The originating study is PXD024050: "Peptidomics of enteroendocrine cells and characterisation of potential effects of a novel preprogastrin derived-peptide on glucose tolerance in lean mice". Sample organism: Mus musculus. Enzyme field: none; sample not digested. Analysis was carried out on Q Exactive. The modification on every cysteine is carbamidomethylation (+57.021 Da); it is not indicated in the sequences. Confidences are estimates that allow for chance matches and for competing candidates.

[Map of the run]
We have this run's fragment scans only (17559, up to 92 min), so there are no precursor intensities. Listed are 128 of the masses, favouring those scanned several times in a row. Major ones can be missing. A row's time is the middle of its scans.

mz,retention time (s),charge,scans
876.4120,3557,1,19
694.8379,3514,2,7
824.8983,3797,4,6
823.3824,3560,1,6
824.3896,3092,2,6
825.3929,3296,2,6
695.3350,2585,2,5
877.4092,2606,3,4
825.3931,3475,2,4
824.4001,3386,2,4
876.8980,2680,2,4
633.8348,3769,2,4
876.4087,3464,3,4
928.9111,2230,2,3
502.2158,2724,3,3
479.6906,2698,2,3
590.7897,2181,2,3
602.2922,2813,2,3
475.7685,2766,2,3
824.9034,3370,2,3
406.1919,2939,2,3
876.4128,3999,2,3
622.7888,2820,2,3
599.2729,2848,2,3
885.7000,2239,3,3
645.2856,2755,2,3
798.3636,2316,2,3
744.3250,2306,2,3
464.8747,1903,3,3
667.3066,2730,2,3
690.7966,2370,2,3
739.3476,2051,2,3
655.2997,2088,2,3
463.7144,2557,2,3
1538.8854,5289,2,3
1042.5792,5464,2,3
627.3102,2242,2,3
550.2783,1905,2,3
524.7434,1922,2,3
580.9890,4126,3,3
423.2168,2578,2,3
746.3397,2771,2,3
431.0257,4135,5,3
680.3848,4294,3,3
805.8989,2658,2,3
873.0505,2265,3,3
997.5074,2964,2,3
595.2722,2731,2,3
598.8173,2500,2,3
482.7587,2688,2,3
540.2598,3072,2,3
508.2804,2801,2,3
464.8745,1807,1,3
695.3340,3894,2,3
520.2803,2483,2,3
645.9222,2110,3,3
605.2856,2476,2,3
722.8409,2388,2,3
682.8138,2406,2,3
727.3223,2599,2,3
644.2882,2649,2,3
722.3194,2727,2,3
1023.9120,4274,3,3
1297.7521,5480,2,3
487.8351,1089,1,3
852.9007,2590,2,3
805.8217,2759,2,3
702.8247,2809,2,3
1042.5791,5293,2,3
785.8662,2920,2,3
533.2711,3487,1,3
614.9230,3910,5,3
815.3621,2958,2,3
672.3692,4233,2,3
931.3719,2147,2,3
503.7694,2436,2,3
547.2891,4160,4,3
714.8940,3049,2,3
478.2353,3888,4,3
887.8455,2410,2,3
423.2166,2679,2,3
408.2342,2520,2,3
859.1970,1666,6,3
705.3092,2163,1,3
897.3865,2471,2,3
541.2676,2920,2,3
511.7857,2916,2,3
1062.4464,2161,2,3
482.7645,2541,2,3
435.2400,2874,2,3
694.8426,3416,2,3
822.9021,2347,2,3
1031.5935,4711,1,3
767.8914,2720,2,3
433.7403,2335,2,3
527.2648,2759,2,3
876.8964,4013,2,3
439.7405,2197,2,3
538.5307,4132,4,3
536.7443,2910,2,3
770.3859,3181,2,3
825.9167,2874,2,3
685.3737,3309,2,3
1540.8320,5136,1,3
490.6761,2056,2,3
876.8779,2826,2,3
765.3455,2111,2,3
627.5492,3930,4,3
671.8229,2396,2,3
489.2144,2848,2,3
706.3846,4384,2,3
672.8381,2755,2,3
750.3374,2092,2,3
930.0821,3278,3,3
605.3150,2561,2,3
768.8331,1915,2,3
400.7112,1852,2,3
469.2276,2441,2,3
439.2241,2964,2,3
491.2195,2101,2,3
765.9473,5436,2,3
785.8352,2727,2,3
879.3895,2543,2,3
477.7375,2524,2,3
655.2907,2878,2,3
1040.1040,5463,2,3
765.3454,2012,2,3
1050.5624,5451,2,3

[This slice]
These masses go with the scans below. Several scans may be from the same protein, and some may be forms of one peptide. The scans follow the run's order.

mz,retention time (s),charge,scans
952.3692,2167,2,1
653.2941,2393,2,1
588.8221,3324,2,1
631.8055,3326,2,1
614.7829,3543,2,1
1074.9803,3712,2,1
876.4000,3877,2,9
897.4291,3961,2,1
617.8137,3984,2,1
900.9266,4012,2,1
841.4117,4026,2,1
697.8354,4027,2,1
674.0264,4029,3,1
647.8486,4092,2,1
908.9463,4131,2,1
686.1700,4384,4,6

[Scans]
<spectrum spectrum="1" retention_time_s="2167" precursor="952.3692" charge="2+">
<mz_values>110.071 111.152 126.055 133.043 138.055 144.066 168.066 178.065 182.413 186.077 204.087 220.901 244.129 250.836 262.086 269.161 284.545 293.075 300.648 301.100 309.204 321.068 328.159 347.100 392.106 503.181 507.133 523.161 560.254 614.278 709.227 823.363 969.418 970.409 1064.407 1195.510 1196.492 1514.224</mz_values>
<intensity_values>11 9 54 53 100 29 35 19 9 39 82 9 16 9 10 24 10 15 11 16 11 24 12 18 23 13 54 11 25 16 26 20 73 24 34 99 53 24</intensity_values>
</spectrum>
Explained peaks: immonium H (110.071) | immonium C(cam) (133.043) | y2 (269.161) | int. CAD (347.100) | int. CCA (392.106) | int. CCAD (507.133) | b4 (523.161) | y5 (614.278) | b6 (709.227) | y8 (969.418) | y10 (1195.510)
Peptide call: TTCCADPEPEESEEHL
Match confidence: fairly high, 90%
Source protein: GEM-interacting protein (Gmip, Q6PGG2)

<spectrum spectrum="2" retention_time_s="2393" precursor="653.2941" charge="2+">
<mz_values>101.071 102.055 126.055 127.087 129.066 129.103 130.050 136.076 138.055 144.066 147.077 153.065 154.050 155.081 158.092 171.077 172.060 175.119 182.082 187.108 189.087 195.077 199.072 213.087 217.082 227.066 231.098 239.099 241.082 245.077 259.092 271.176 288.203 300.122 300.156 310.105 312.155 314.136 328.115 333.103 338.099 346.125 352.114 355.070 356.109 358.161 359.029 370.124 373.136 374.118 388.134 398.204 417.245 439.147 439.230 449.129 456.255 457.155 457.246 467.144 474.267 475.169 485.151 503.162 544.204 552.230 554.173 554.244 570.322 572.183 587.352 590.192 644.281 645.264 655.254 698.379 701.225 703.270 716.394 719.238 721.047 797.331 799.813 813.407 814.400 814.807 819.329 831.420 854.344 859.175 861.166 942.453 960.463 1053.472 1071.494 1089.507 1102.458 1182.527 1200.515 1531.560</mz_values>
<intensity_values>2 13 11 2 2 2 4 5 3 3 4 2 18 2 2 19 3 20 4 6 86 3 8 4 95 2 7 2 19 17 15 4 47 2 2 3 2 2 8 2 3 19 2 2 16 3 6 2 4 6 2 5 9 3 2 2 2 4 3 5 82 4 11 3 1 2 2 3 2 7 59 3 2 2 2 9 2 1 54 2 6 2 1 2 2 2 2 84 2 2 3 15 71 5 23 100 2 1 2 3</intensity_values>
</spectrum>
Explained peaks: immonium E (102.055) | y1-NH3 (158.092) | y1 (175.119) | a2 (189.087) | b2-H2O (199.072) | b2 (217.082) | int. ED-H2O (227.066) | int. EE-CO (231.098) | int. EE-H2O (241.082) | int. ED (245.077) | int. EE (259.092) | y2-NH3 (271.176) | y2 (288.203) | int. ELG (300.156) | b3-H2O (328.115) | b3 (346.125) | int. EED-H2O (356.109) | int. DEL (358.161) | int. EEE-H2O (370.124) | int. EED (374.118) | int. EEE (388.134) | y3 (417.245) | y4-H2O (456.255) | b4-H2O (457.155) | y4-NH3 (457.246) | y4 (474.267) | b4 (475.169) | int. EEED (503.162) | y5-NH3 (570.322) | b5-H2O (572.183) | y5 (587.352) | b5 (590.192) | y6-H2O (698.379) | b6-H2O (701.225) | y6 (716.394) | b6 (719.238) | y7-H2O (813.407) | y7-NH3 (814.400) | y7 (831.420) | y8-H2O (942.453) | y8 (960.463) | y9-H2O (1071.494) | y9 (1089.507)
Peptide call: SEEEDELGELR
Match confidence: high, 99%
Source protein: Protein phosphatase 1 regulatory subunit 1B (Ppp1r1b, Q60829)

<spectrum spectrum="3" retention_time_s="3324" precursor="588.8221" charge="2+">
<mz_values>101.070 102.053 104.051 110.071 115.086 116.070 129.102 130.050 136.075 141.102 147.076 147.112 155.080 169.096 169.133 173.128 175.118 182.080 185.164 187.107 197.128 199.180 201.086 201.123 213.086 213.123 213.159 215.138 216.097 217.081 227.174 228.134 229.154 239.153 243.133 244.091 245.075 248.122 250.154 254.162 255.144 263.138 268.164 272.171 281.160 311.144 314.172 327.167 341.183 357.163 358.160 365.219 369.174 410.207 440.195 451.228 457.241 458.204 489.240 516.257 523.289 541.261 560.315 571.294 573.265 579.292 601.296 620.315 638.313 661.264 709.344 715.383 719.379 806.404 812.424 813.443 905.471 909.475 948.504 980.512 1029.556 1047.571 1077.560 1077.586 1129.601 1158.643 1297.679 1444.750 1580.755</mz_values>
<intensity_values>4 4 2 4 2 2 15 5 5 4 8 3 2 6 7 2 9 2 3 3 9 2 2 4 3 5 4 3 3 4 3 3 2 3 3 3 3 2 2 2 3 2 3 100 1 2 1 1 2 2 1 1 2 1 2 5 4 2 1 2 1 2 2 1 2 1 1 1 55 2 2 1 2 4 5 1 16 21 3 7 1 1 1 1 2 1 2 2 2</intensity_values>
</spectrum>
Explained peaks: immonium Q (101.070) | int. PA-CO (141.102) | int. PA (169.096) | a2 (169.133) | y1 (175.118) | b2 (197.128) | int. DP (213.086) | int. SQ (216.097) | b3-H2O (250.154) | y2-H2O (254.162) | y2-NH3 (255.144) | b3 (268.164) | y2 (272.171) | b4 (365.219) | int. PPSQL (523.289) | int. PSQLD (541.261) | int. PPSQLD (638.313) | y7 (812.424) | b9 (905.471) | y8 (909.475) | y9 (980.512) | y10 (1077.560)
Peptide call: VPAPPSQLDPR
Match confidence: high, 99%
Source protein: Protein phosphatase 1 regulatory subunit 1B (Ppp1r1b, Q60829)

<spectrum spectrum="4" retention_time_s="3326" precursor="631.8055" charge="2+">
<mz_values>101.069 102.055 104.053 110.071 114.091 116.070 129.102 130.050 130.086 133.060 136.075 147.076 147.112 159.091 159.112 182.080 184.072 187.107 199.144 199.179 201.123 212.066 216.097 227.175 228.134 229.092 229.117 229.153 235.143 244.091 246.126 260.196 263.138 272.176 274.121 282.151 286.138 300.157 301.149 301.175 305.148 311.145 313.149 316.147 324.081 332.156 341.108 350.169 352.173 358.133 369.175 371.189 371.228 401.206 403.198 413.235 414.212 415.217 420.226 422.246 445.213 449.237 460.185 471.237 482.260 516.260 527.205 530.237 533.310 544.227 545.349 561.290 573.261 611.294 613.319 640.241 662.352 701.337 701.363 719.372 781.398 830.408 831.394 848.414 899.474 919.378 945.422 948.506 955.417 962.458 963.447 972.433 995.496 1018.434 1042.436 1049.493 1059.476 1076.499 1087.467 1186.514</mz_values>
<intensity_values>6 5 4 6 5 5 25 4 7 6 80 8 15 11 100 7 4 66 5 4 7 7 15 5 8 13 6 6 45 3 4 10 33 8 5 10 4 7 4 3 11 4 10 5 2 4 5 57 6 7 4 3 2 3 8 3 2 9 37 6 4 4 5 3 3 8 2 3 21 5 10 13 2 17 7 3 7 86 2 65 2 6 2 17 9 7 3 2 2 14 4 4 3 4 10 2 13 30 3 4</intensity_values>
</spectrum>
Explained peaks: immonium E (102.055) | y1-H2O (129.102) | y1-NH3 (130.086) | y1 (147.112) | a2 (159.112) | b2 (187.107) | y2 (260.196) | int. GEI (300.157) | b3 (301.149) | int. NNE (358.133) | y3-NH3 (403.198) | y3 (420.226) | int. GEIC (460.185) | b5-NH3 (527.205) | y9-NH3++ (530.237) | y4 (533.310) | y5 (662.352) | y6-H2O (701.363) | y6 (719.372) | y7-H2O (830.408) | y7-NH3 (831.394) | y7 (848.414) | y8-NH3 (945.422) | y8 (962.458) | y9-NH3 (1059.476) | y9 (1076.499)
Peptide call: SVNNEGEICIK
Match confidence: high, 99%
Source protein: Long-chain-fatty-acid--CoA ligase 5 (Acsl5, Q8JZR0)

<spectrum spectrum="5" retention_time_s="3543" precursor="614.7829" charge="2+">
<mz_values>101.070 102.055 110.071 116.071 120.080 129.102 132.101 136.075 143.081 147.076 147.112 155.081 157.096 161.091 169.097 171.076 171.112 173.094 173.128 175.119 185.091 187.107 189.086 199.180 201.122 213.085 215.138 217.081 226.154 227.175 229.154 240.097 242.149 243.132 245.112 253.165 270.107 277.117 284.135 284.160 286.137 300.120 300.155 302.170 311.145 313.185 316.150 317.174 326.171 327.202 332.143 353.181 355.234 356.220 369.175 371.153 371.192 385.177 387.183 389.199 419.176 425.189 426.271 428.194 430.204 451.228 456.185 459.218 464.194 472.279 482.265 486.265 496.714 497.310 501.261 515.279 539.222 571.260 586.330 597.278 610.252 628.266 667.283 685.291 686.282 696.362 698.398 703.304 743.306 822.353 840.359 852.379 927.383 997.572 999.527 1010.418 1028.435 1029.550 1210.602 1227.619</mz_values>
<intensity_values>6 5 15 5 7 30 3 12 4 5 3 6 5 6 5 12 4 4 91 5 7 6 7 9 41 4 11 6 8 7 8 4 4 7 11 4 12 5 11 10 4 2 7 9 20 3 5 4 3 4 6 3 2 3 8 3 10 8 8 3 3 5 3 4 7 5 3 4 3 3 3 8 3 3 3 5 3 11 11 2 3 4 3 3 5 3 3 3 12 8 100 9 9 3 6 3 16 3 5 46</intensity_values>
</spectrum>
Explained peaks: immonium H (110.071) | int. PG (155.081) | int. SP-CO (157.096) | int. TS-CO (161.091) | int. TS-H2O (171.076) | a2 (173.128) | int. SP (185.091) | int. TS (189.086) | b2 (201.122) | int. IT (215.138) | int. PGD (270.107) | y3 (284.135) | b3-H2O (284.160) | int. TSP (286.137) | b3 (302.170) | b4-H2O (371.192) | y4 (385.177) | b4 (389.199) | int. PGDW (456.185) | y9++ (464.194) | b5 (486.265) | y5 (571.260) | int. PGDWTA (628.266) | y6 (686.282) | y7 (743.306) | y8-H2O (822.353) | y8 (840.359) | y9 (927.383) | y10-H2O (1010.418) | y10 (1028.435)
Peptide call: SITSPGDWTAGH
Match confidence: high, 99%
Source protein: Long-chain-fatty-acid--CoA ligase 5 (Acsl5, Q8JZR0)

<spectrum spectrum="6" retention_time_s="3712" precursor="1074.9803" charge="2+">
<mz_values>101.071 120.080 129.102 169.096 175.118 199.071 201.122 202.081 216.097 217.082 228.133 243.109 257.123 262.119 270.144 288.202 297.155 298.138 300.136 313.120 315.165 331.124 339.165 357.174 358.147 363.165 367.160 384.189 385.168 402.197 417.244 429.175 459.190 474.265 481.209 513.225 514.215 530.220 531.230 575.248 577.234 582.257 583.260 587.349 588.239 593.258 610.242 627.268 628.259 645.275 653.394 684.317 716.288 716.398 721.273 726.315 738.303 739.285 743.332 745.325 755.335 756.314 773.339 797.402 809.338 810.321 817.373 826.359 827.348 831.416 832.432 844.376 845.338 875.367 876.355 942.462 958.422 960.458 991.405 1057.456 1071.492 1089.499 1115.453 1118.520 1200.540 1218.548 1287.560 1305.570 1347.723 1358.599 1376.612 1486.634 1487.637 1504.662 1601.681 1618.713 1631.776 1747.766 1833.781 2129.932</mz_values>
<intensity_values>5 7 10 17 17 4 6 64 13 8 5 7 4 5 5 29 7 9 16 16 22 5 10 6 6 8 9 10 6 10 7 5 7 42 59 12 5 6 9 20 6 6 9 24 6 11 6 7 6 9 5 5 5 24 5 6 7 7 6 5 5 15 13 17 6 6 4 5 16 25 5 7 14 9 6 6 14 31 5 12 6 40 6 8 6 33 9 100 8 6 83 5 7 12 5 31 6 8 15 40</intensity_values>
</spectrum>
Compared with scan 2, this peptide measures about 843.37 Da heavier. Recurring here: that scan's y1, y2, y3, y4, y5, y7, y8 and y9.
Explained peaks: immonium Q (101.071) | y1 (175.118) | int. SE-H2O (199.071) | int. LS (201.122) | b2 (202.081) | int. SE (217.082) | int. NL (228.133) | int. NQ (243.109) | y2 (288.202) | b3-H2O (297.155) | b3-NH3 (298.138) | b3 (315.165) | int. SEN (331.124) | b4-H2O (384.189) | b4-NH3 (385.168) | b4 (402.197) | y3 (417.244) | y4 (474.265) | b5-H2O (513.225) | b5-NH3 (514.215) | y5 (587.349) | b6-H2O (627.268) | b6-NH3 (628.259) | b6 (645.275) | b7-H2O (755.335) | b7-NH3 (756.314) | b7 (773.339) | b8-H2O (826.359) | b8-NH3 (827.348) | y7 (831.416) | b8 (844.376) | y8 (960.458) | y9-H2O (1071.492) | y9 (1089.499) | y10-H2O (1200.540) | y10 (1218.548) | y11-H2O (1287.560) | y11 (1305.570) | y12-H2O (1358.599) | y12 (1376.612) | y13-NH3 (1487.637) | y13 (1504.662) | y14-NH3 (1601.681) | y14 (1618.713) | y15 (1747.766)
Peptide call: SNLSENQASEEEDELGELR
Match confidence: high, 99%
Source protein: Protein phosphatase 1 regulatory subunit 1B (Ppp1r1b, Q60829)

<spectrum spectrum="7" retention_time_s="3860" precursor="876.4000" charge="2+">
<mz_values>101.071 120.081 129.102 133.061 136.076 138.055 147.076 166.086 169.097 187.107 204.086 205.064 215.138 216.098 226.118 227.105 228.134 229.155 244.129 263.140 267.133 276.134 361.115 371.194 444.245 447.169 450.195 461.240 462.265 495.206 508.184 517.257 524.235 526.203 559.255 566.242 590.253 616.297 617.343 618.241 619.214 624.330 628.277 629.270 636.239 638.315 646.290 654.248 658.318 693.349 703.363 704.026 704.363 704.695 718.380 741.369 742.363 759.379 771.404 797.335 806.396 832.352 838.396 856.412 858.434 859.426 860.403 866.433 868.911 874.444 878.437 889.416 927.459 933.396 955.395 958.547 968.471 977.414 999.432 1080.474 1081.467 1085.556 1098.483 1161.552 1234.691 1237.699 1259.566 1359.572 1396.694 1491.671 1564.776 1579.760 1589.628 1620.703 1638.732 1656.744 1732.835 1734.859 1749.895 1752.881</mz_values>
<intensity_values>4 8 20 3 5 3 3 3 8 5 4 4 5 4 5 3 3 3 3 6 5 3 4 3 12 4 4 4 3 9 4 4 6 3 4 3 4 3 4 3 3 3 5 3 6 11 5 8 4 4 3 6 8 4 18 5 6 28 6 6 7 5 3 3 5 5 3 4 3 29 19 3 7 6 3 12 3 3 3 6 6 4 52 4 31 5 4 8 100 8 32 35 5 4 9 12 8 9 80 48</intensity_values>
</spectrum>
Explained peaks: immonium Q (101.071) | immonium F (120.081) | y1 (166.086) | y2 (263.140) | y5-CH4SO (590.253) | y5-H2O (636.239) | y5 (654.248) | b7-H2O (741.369) | b7-NH3 (742.363) | b7 (759.379) | b8-H2O (838.396) | b8 (856.412) | y9 (1080.474) | y14-H2O (1620.703) | y14 (1638.732)
Peptide call: IMGLEQSPLEEDM(+15.99)PF
Match confidence: low, 60%
Source protein: Bone morphogenetic protein 10 (Bmp10, Q9R229), if the peptide is right

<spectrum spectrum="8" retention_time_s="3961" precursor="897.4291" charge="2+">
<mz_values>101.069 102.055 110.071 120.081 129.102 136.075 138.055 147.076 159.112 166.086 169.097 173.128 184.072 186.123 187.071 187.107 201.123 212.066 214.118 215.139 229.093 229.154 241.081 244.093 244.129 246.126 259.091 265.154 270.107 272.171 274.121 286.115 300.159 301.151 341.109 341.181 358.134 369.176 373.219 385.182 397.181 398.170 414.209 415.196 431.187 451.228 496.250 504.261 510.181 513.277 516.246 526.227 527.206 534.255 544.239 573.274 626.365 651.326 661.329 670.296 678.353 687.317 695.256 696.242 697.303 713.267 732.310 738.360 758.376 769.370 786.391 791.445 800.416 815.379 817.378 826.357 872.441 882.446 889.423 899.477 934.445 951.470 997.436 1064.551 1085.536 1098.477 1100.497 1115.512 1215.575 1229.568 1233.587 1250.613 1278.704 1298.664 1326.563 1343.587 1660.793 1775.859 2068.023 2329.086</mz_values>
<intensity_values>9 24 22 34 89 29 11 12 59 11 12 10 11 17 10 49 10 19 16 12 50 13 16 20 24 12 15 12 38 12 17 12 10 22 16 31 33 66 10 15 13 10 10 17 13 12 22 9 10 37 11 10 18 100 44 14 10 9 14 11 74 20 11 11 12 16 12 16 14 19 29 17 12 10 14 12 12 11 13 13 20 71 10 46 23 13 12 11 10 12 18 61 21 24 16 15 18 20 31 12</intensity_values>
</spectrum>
Compared with scan 4, this peptide measures about 531.25 Da heavier. Recurring here: that scan's b2 and b3. Moved by the same mass: scan 4's y1 to 678.353 (y6 here), y2 to 791.445 (y7 here), y3 to 951.470 (y8 here), y4 to 1064.551 (y9 here), y6 to 1250.613 (y11 here).
Explained peaks: immonium E (102.055) | immonium F (120.081) | a2 (159.112) | y1 (166.086) | b2-H2O (169.097) | b2 (187.107) | y2 (265.154) | int. GNN (286.115) | b3 (301.151) | int. NNE (358.134) | int. GNNV (385.182) | b4-H2O (397.181) | b4-NH3 (398.170) | int. KGNN (414.209) | b4 (415.196) | int. EICI (516.246) | b5-H2O (526.227) | b5-NH3 (527.206) | b5 (544.239) | y6-NH3 (661.329) | y6 (678.353) | b7-NH3 (713.267) | y13-H2O++ (738.360) | y7 (791.445) | b8-NH3 (826.357) | y8-NH3 (934.445) | y8 (951.470) | y9 (1064.551) | b10-H2O (1098.477) | y11-NH3 (1233.587) | y11 (1250.613)
Peptide call: SVNNEGEICIKGNNVF
Match confidence: high, 99%
Source protein: Long-chain-fatty-acid--CoA ligase 5 (Acsl5, Q8JZR0)

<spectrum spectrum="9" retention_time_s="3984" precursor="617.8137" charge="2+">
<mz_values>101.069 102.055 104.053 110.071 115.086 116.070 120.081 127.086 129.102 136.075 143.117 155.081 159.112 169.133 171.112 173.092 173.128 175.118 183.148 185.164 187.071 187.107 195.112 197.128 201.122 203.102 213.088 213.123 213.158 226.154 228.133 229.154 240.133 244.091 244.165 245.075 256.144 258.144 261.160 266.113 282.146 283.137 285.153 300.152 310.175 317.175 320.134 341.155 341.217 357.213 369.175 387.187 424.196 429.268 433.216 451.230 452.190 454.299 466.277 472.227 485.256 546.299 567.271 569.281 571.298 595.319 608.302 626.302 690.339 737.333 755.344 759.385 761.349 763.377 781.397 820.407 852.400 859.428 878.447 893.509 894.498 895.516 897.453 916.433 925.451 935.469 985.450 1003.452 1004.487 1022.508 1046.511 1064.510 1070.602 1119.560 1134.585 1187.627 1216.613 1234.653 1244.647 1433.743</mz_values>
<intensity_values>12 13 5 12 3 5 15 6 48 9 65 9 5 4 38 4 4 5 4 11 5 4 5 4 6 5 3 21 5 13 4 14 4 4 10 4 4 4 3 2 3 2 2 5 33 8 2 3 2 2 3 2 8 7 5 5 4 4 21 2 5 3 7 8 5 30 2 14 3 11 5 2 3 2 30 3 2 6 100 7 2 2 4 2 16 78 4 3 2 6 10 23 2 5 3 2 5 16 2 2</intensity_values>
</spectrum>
Explained peaks: immonium E (102.055) | y1 (116.070) | int. GP-CO (127.086) | a2 (143.117) | int. GP (155.081) | b2 (171.112) | int. EG (187.071) | y2-H2O (195.112) | y2 (213.123) | b3-H2O (282.146) | b3 (300.152) | y3 (310.175) | y4 (466.277) | int. WER (472.227) | int. PWER (569.281) | y5 (595.319) | y6-H2O (763.377) | y6 (781.397) | y7 (878.447) | a8 (897.453) | b8 (925.451) | y8 (935.469) | b9-H2O (1004.487) | b9 (1022.508) | y9-H2O (1046.511) | y9 (1064.510) | b10 (1119.560)
Peptide call: GLEGPWERPPP
Match confidence: high, 99%
Source protein: Protein phosphatase 1 regulatory subunit 1B (Ppp1r1b, Q60829)

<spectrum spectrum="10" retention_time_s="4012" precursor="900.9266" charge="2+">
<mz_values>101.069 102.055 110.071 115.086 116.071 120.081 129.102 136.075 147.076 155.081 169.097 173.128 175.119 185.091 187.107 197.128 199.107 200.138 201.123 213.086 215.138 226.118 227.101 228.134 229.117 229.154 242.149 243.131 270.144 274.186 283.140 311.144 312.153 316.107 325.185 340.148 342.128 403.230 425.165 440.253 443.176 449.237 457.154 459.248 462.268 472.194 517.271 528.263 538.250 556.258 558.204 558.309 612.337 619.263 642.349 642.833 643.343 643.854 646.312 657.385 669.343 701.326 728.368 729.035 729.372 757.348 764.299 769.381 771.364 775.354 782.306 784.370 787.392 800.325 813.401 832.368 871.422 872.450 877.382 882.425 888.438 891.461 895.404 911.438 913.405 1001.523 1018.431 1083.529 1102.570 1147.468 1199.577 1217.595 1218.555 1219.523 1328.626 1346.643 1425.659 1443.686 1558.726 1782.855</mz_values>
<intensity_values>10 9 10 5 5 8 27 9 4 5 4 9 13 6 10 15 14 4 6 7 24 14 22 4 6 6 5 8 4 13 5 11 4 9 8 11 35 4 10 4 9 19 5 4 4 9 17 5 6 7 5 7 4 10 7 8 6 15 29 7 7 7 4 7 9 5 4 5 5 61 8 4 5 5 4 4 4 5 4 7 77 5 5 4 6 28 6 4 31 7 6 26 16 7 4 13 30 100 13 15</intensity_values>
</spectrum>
Explained peaks: a1 (102.055) | y1 (175.119) | int. DP-CO (185.091) | int. PE-CO (199.107) | int. LD-CO (201.123) | int. DP (213.086) | a2 (215.138) | int. PE (227.101) | int. LD (229.117) | b2 (243.131) | y2 (274.186) | b3-H2O (340.148) | int. DPE (342.128) | y3 (403.230) | int. PEDT (443.176) | int. DPED (457.154) | y4 (517.271) | int. PEDTL (556.258) | y5 (646.312) | int. PEDTLL (669.343) | y6-H2O (757.348) | y6 (775.354) | b7 (800.325) | y7 (888.438) | b8-H2O (895.404) | b8 (913.405) | y8 (1001.523) | y9 (1102.570) | y10-H2O (1199.577) | y10 (1217.595) | y11-H2O (1328.626) | y11 (1346.643) | y12 (1443.686) | y13 (1558.726)
Peptide call: ELDPEDTLLEENEVR
Match confidence: high, 99%
Source protein: Alpha-parvin (Parva, Q9EPC1)

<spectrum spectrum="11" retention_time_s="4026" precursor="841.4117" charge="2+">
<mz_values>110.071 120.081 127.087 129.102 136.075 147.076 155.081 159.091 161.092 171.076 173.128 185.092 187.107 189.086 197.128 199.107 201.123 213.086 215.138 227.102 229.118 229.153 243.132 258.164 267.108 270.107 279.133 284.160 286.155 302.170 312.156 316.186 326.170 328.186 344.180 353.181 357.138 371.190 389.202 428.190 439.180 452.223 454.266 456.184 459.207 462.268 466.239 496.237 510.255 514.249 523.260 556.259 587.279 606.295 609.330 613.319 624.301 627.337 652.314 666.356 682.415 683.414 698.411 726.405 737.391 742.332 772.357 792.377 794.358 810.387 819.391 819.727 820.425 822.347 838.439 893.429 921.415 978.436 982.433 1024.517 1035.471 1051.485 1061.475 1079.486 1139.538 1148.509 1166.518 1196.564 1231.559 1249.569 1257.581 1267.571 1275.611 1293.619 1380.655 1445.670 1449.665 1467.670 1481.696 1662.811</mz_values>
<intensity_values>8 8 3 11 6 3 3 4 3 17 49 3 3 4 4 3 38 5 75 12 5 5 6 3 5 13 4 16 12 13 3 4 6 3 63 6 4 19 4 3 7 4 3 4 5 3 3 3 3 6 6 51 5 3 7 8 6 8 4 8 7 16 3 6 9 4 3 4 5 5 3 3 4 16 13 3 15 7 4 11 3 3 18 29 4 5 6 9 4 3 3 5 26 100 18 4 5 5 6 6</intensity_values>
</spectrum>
Relative to scan 5, this peptide measures about 453.26 Da heavier. The peaks in common include scan 5's b2, b3 and b4. Moved by the same mass: that scan's y3 to 737.391 (y8 here), y4 to 838.439 (y9 here), y5 to 1024.517 (y10 here), y6 to 1139.538 (y11 here), y7 to 1196.564 (y12 here).
Explained peaks: immonium H (110.071) | int. PG-CO (127.087) | int. PG (155.081) | immonium W (159.091) | int. TS-CO (161.092) | int. TS-H2O (171.076) | a2 (173.128) | int. SP (185.092) | int. TS (189.086) | y2-H2O (197.128) | int. TP (199.107) | b2 (201.123) | y2 (215.138) | int. PGD (270.107) | b3-H2O (284.160) | b3 (302.170) | y3 (316.186) | int. SPGD (357.138) | b4-H2O (371.190) | b4 (389.202) | y5-H2O (454.266) | int. PGDW (456.184) | y6 (609.330) | y7 (666.356) | y8 (737.391) | y9-H2O (820.425) | y9 (838.439) | y10 (1024.517) | y11 (1139.538) | y12 (1196.564) | y13-H2O (1275.611) | y13 (1293.619) | y14 (1380.655) | b15-H2O (1449.665) | b15 (1467.670) | y15 (1481.696)
Peptide call: SITSPGDWTAGHVGTPV
Match confidence: high, 99%
Source protein: Long-chain-fatty-acid--CoA ligase 5 (Acsl5, Q8JZR0)

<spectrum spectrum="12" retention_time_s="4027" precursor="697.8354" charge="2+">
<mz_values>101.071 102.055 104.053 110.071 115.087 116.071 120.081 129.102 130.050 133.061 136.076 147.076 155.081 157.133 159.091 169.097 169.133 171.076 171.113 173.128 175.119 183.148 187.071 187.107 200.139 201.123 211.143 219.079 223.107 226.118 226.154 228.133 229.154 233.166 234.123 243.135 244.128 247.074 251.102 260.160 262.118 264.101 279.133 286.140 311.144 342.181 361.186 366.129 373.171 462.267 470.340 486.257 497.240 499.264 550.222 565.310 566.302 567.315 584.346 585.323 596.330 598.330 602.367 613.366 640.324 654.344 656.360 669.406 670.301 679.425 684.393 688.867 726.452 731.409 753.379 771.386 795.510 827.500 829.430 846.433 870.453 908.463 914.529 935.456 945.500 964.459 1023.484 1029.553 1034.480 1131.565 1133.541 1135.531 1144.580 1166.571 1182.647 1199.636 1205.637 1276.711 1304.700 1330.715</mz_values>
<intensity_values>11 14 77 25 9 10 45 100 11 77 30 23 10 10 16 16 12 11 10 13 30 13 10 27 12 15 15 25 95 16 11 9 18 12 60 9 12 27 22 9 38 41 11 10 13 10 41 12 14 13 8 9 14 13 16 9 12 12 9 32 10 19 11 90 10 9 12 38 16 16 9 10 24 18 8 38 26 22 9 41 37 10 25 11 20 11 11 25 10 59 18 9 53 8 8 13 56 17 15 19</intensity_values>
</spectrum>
Explained peaks: immonium E (102.055) | immonium M (104.053) | immonium F (120.081) | y1 (133.061) | a2 (234.123) | y2-NH3 (247.074) | b2 (262.118) | y2 (264.101) | int. DVA (286.140) | b3 (361.186) | int. KLED (486.257) | b5 (602.367) | b6 (731.409) | b7 (846.433) | b8 (945.500) | y9 (1034.480) | b10 (1131.565) | y10 (1133.541)
Peptide call: NFVKLEDVADMN
Match confidence: high, 99%
Source protein: Long-chain-fatty-acid--CoA ligase 5 (Acsl5, Q8JZR0)

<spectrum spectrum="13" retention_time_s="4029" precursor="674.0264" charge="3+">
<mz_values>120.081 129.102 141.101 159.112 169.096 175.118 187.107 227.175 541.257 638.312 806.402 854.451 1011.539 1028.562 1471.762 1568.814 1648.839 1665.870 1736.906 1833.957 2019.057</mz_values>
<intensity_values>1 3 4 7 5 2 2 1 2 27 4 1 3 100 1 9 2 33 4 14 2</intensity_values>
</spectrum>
Explained peaks: a2 (159.112) | b2-H2O (169.096) | y1 (175.118) | b2 (187.107) | int. PSQLD (541.257) | int. PPSQLD (638.312) | y8-NH3 (1011.539) | y8 (1028.562) | y12 (1471.762) | y13 (1568.814) | y14-NH3 (1648.839) | y14 (1665.870) | y15 (1736.906) | y16 (1833.957)
Peptide call: SVPAPPSQLDPRQVEMIR
Match confidence: fairly high, 90%
Source protein: Protein phosphatase 1 regulatory subunit 1B (Ppp1r1b, Q60829)

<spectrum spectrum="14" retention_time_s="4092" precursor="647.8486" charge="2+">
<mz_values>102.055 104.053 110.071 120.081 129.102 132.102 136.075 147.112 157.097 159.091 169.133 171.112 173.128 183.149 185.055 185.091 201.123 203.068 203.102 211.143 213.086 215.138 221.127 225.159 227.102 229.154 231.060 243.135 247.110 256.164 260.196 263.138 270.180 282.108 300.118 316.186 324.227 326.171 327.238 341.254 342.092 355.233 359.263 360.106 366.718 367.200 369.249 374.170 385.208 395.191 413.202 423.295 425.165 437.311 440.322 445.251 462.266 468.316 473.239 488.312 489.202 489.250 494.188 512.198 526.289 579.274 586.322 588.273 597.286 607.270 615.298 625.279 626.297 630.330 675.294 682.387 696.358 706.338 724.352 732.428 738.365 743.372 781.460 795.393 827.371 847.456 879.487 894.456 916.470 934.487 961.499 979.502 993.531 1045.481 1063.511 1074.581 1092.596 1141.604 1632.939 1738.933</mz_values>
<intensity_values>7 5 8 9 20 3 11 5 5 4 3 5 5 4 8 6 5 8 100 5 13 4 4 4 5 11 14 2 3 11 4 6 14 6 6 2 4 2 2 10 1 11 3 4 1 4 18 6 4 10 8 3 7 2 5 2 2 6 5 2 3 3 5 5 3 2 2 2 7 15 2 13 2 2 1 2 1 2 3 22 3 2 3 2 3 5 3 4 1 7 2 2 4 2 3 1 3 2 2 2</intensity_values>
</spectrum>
Explained peaks: b2 (171.112) | y2-H2O (185.091) | y2 (203.102) | int. GVV (256.164) | b3 (270.180) | int. PDS-H2O (282.108) | int. PDS (300.118) | y3 (316.186) | a4 (341.254) | int. GVVV (355.233) | b4 (369.249) | y4-H2O (385.208) | int. PDSL (413.202) | int. PDPD (425.165) | a5 (440.322) | b5 (468.316) | int. PDPDS (512.198) | y6-H2O (597.286) | y6 (615.298) | int. PDPDSL (625.279) | y8 (827.371) | b10-H2O (961.499) | b10 (979.502) | b11-H2O (1074.581) | b11 (1092.596)
Peptide call: IGVVVPDPDSLPS
Match confidence: high, 99%
Source protein: Long-chain-fatty-acid--CoA ligase 5 (Acsl5, Q8JZR0)

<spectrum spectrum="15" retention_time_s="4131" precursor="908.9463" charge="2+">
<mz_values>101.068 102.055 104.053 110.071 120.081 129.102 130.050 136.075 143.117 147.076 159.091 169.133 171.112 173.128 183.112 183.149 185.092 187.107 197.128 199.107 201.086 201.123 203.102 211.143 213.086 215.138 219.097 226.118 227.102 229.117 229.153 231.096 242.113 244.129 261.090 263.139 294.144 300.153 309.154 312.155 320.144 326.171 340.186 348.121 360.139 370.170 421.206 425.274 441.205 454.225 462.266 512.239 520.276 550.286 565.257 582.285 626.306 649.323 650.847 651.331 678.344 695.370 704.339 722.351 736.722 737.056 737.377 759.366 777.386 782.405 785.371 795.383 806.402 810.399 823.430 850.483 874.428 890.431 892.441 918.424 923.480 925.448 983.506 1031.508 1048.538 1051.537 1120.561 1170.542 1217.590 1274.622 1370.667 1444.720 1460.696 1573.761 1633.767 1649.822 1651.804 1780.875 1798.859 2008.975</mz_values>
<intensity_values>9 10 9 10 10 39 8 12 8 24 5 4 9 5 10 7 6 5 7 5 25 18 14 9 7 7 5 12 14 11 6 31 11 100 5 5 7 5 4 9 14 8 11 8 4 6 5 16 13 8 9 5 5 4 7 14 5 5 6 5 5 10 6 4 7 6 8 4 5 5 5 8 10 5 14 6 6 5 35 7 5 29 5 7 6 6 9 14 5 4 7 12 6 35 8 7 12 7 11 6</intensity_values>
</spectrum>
Compared with scan 9, this peptide measures about 582.27 Da heavier. The peaks in common include that scan's b2, b3 and b8. Moved by the same mass: that scan's y2 to 795.383 (y7 here), y3 to 892.441 (y8 here), y4 to 1048.538 (y9 here), y7 to 1460.696 (y12 here).
Explained peaks: immonium E (102.055) | y1-NH3 (130.050) | a2 (143.117) | y1 (147.076) | immonium W (159.091) | b2 (171.112) | y2-H2O (226.118) | y2-NH3 (227.102) | y2 (244.129) | b3 (300.153) | int. PLD (326.171) | b5 (454.225) | int. PPPLD (520.276) | y12-NH3++ (722.351) | y13++ (759.366) | y7-H2O (777.386) | y7 (795.383) | y8-H2O (874.428) | y8 (892.441) | b8 (925.448) | y9-NH3 (1031.508) | y9 (1048.538) | b13 (1444.720) | y12 (1460.696) | b14 (1573.761)
Peptide call: GLEGPWERPPPLDEPQ
Match confidence: high, 98%
Source protein: Protein phosphatase 1 regulatory subunit 1B (Ppp1r1b, Q60829)

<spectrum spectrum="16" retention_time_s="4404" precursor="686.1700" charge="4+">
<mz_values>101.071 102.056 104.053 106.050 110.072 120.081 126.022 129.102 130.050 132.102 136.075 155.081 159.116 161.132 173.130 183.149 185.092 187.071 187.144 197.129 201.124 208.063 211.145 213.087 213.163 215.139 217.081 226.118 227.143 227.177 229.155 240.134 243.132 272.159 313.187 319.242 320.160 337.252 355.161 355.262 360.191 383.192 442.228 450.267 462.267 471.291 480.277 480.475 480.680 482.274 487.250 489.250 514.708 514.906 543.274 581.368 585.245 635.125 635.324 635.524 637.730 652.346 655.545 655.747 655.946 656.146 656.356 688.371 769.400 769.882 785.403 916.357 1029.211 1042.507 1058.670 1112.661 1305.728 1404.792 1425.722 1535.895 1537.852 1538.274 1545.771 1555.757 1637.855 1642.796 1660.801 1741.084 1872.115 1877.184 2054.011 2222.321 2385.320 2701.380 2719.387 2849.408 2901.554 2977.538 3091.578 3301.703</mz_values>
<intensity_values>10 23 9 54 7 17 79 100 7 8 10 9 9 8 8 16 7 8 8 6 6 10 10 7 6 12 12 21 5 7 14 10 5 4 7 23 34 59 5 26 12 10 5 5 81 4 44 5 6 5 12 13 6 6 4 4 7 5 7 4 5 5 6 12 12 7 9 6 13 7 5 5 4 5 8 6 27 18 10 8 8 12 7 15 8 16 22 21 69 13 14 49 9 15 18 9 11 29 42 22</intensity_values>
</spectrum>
Explained peaks: none made
Peptide call: unidentified

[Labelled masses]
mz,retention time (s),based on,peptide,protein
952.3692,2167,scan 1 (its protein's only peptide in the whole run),TTCCADPEPEESEEHL,Gmip (rests on one peptide)
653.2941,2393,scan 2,SEEEDELGELR,Ppp1r1b
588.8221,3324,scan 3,VPAPPSQLDPR,Ppp1r1b
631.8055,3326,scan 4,SVNNEGEICIK,Acsl5
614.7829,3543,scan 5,SITSPGDWTAGH,Acsl5
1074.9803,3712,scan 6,SNLSENQASEEEDELGELR,Ppp1r1b
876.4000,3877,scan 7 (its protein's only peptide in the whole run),IMGLEQSPLEEDM(+15.99)PF (uncertain),"Bmp10, if the peptide is right (rests on one peptide)"
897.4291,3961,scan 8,SVNNEGEICIKGNNVF,Acsl5
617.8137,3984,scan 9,GLEGPWERPPP,Ppp1r1b
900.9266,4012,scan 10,ELDPEDTLLEENEVR,Parva
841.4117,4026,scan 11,SITSPGDWTAGHVGTPV,Acsl5
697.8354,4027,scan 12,NFVKLEDVADMN,Acsl5
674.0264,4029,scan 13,SVPAPPSQLDPRQVEMIR,Ppp1r1b
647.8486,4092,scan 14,IGVVVPDPDSLPS,Acsl5
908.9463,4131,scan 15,GLEGPWERPPPLDEPQ,Ppp1r1b
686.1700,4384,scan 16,no label,-

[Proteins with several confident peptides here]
- Scans 2, 3, 6, 9, 13 and 15: 6 peptides of Protein phosphatase 1 regulatory subunit 1B (Ppp1r1b, Q60829). These scans cover residues 12-29, 89-107 and 151-166 of its 194 residues.
- Scans 4, 5, 8, 11, 12 and 14: 6 peptides of Long-chain-fatty-acid--CoA ligase 5 (Acsl5, Q8JZR0). These scans cover residues 453-469, 472-483, 486-501 and 583-595 of its 683 residues.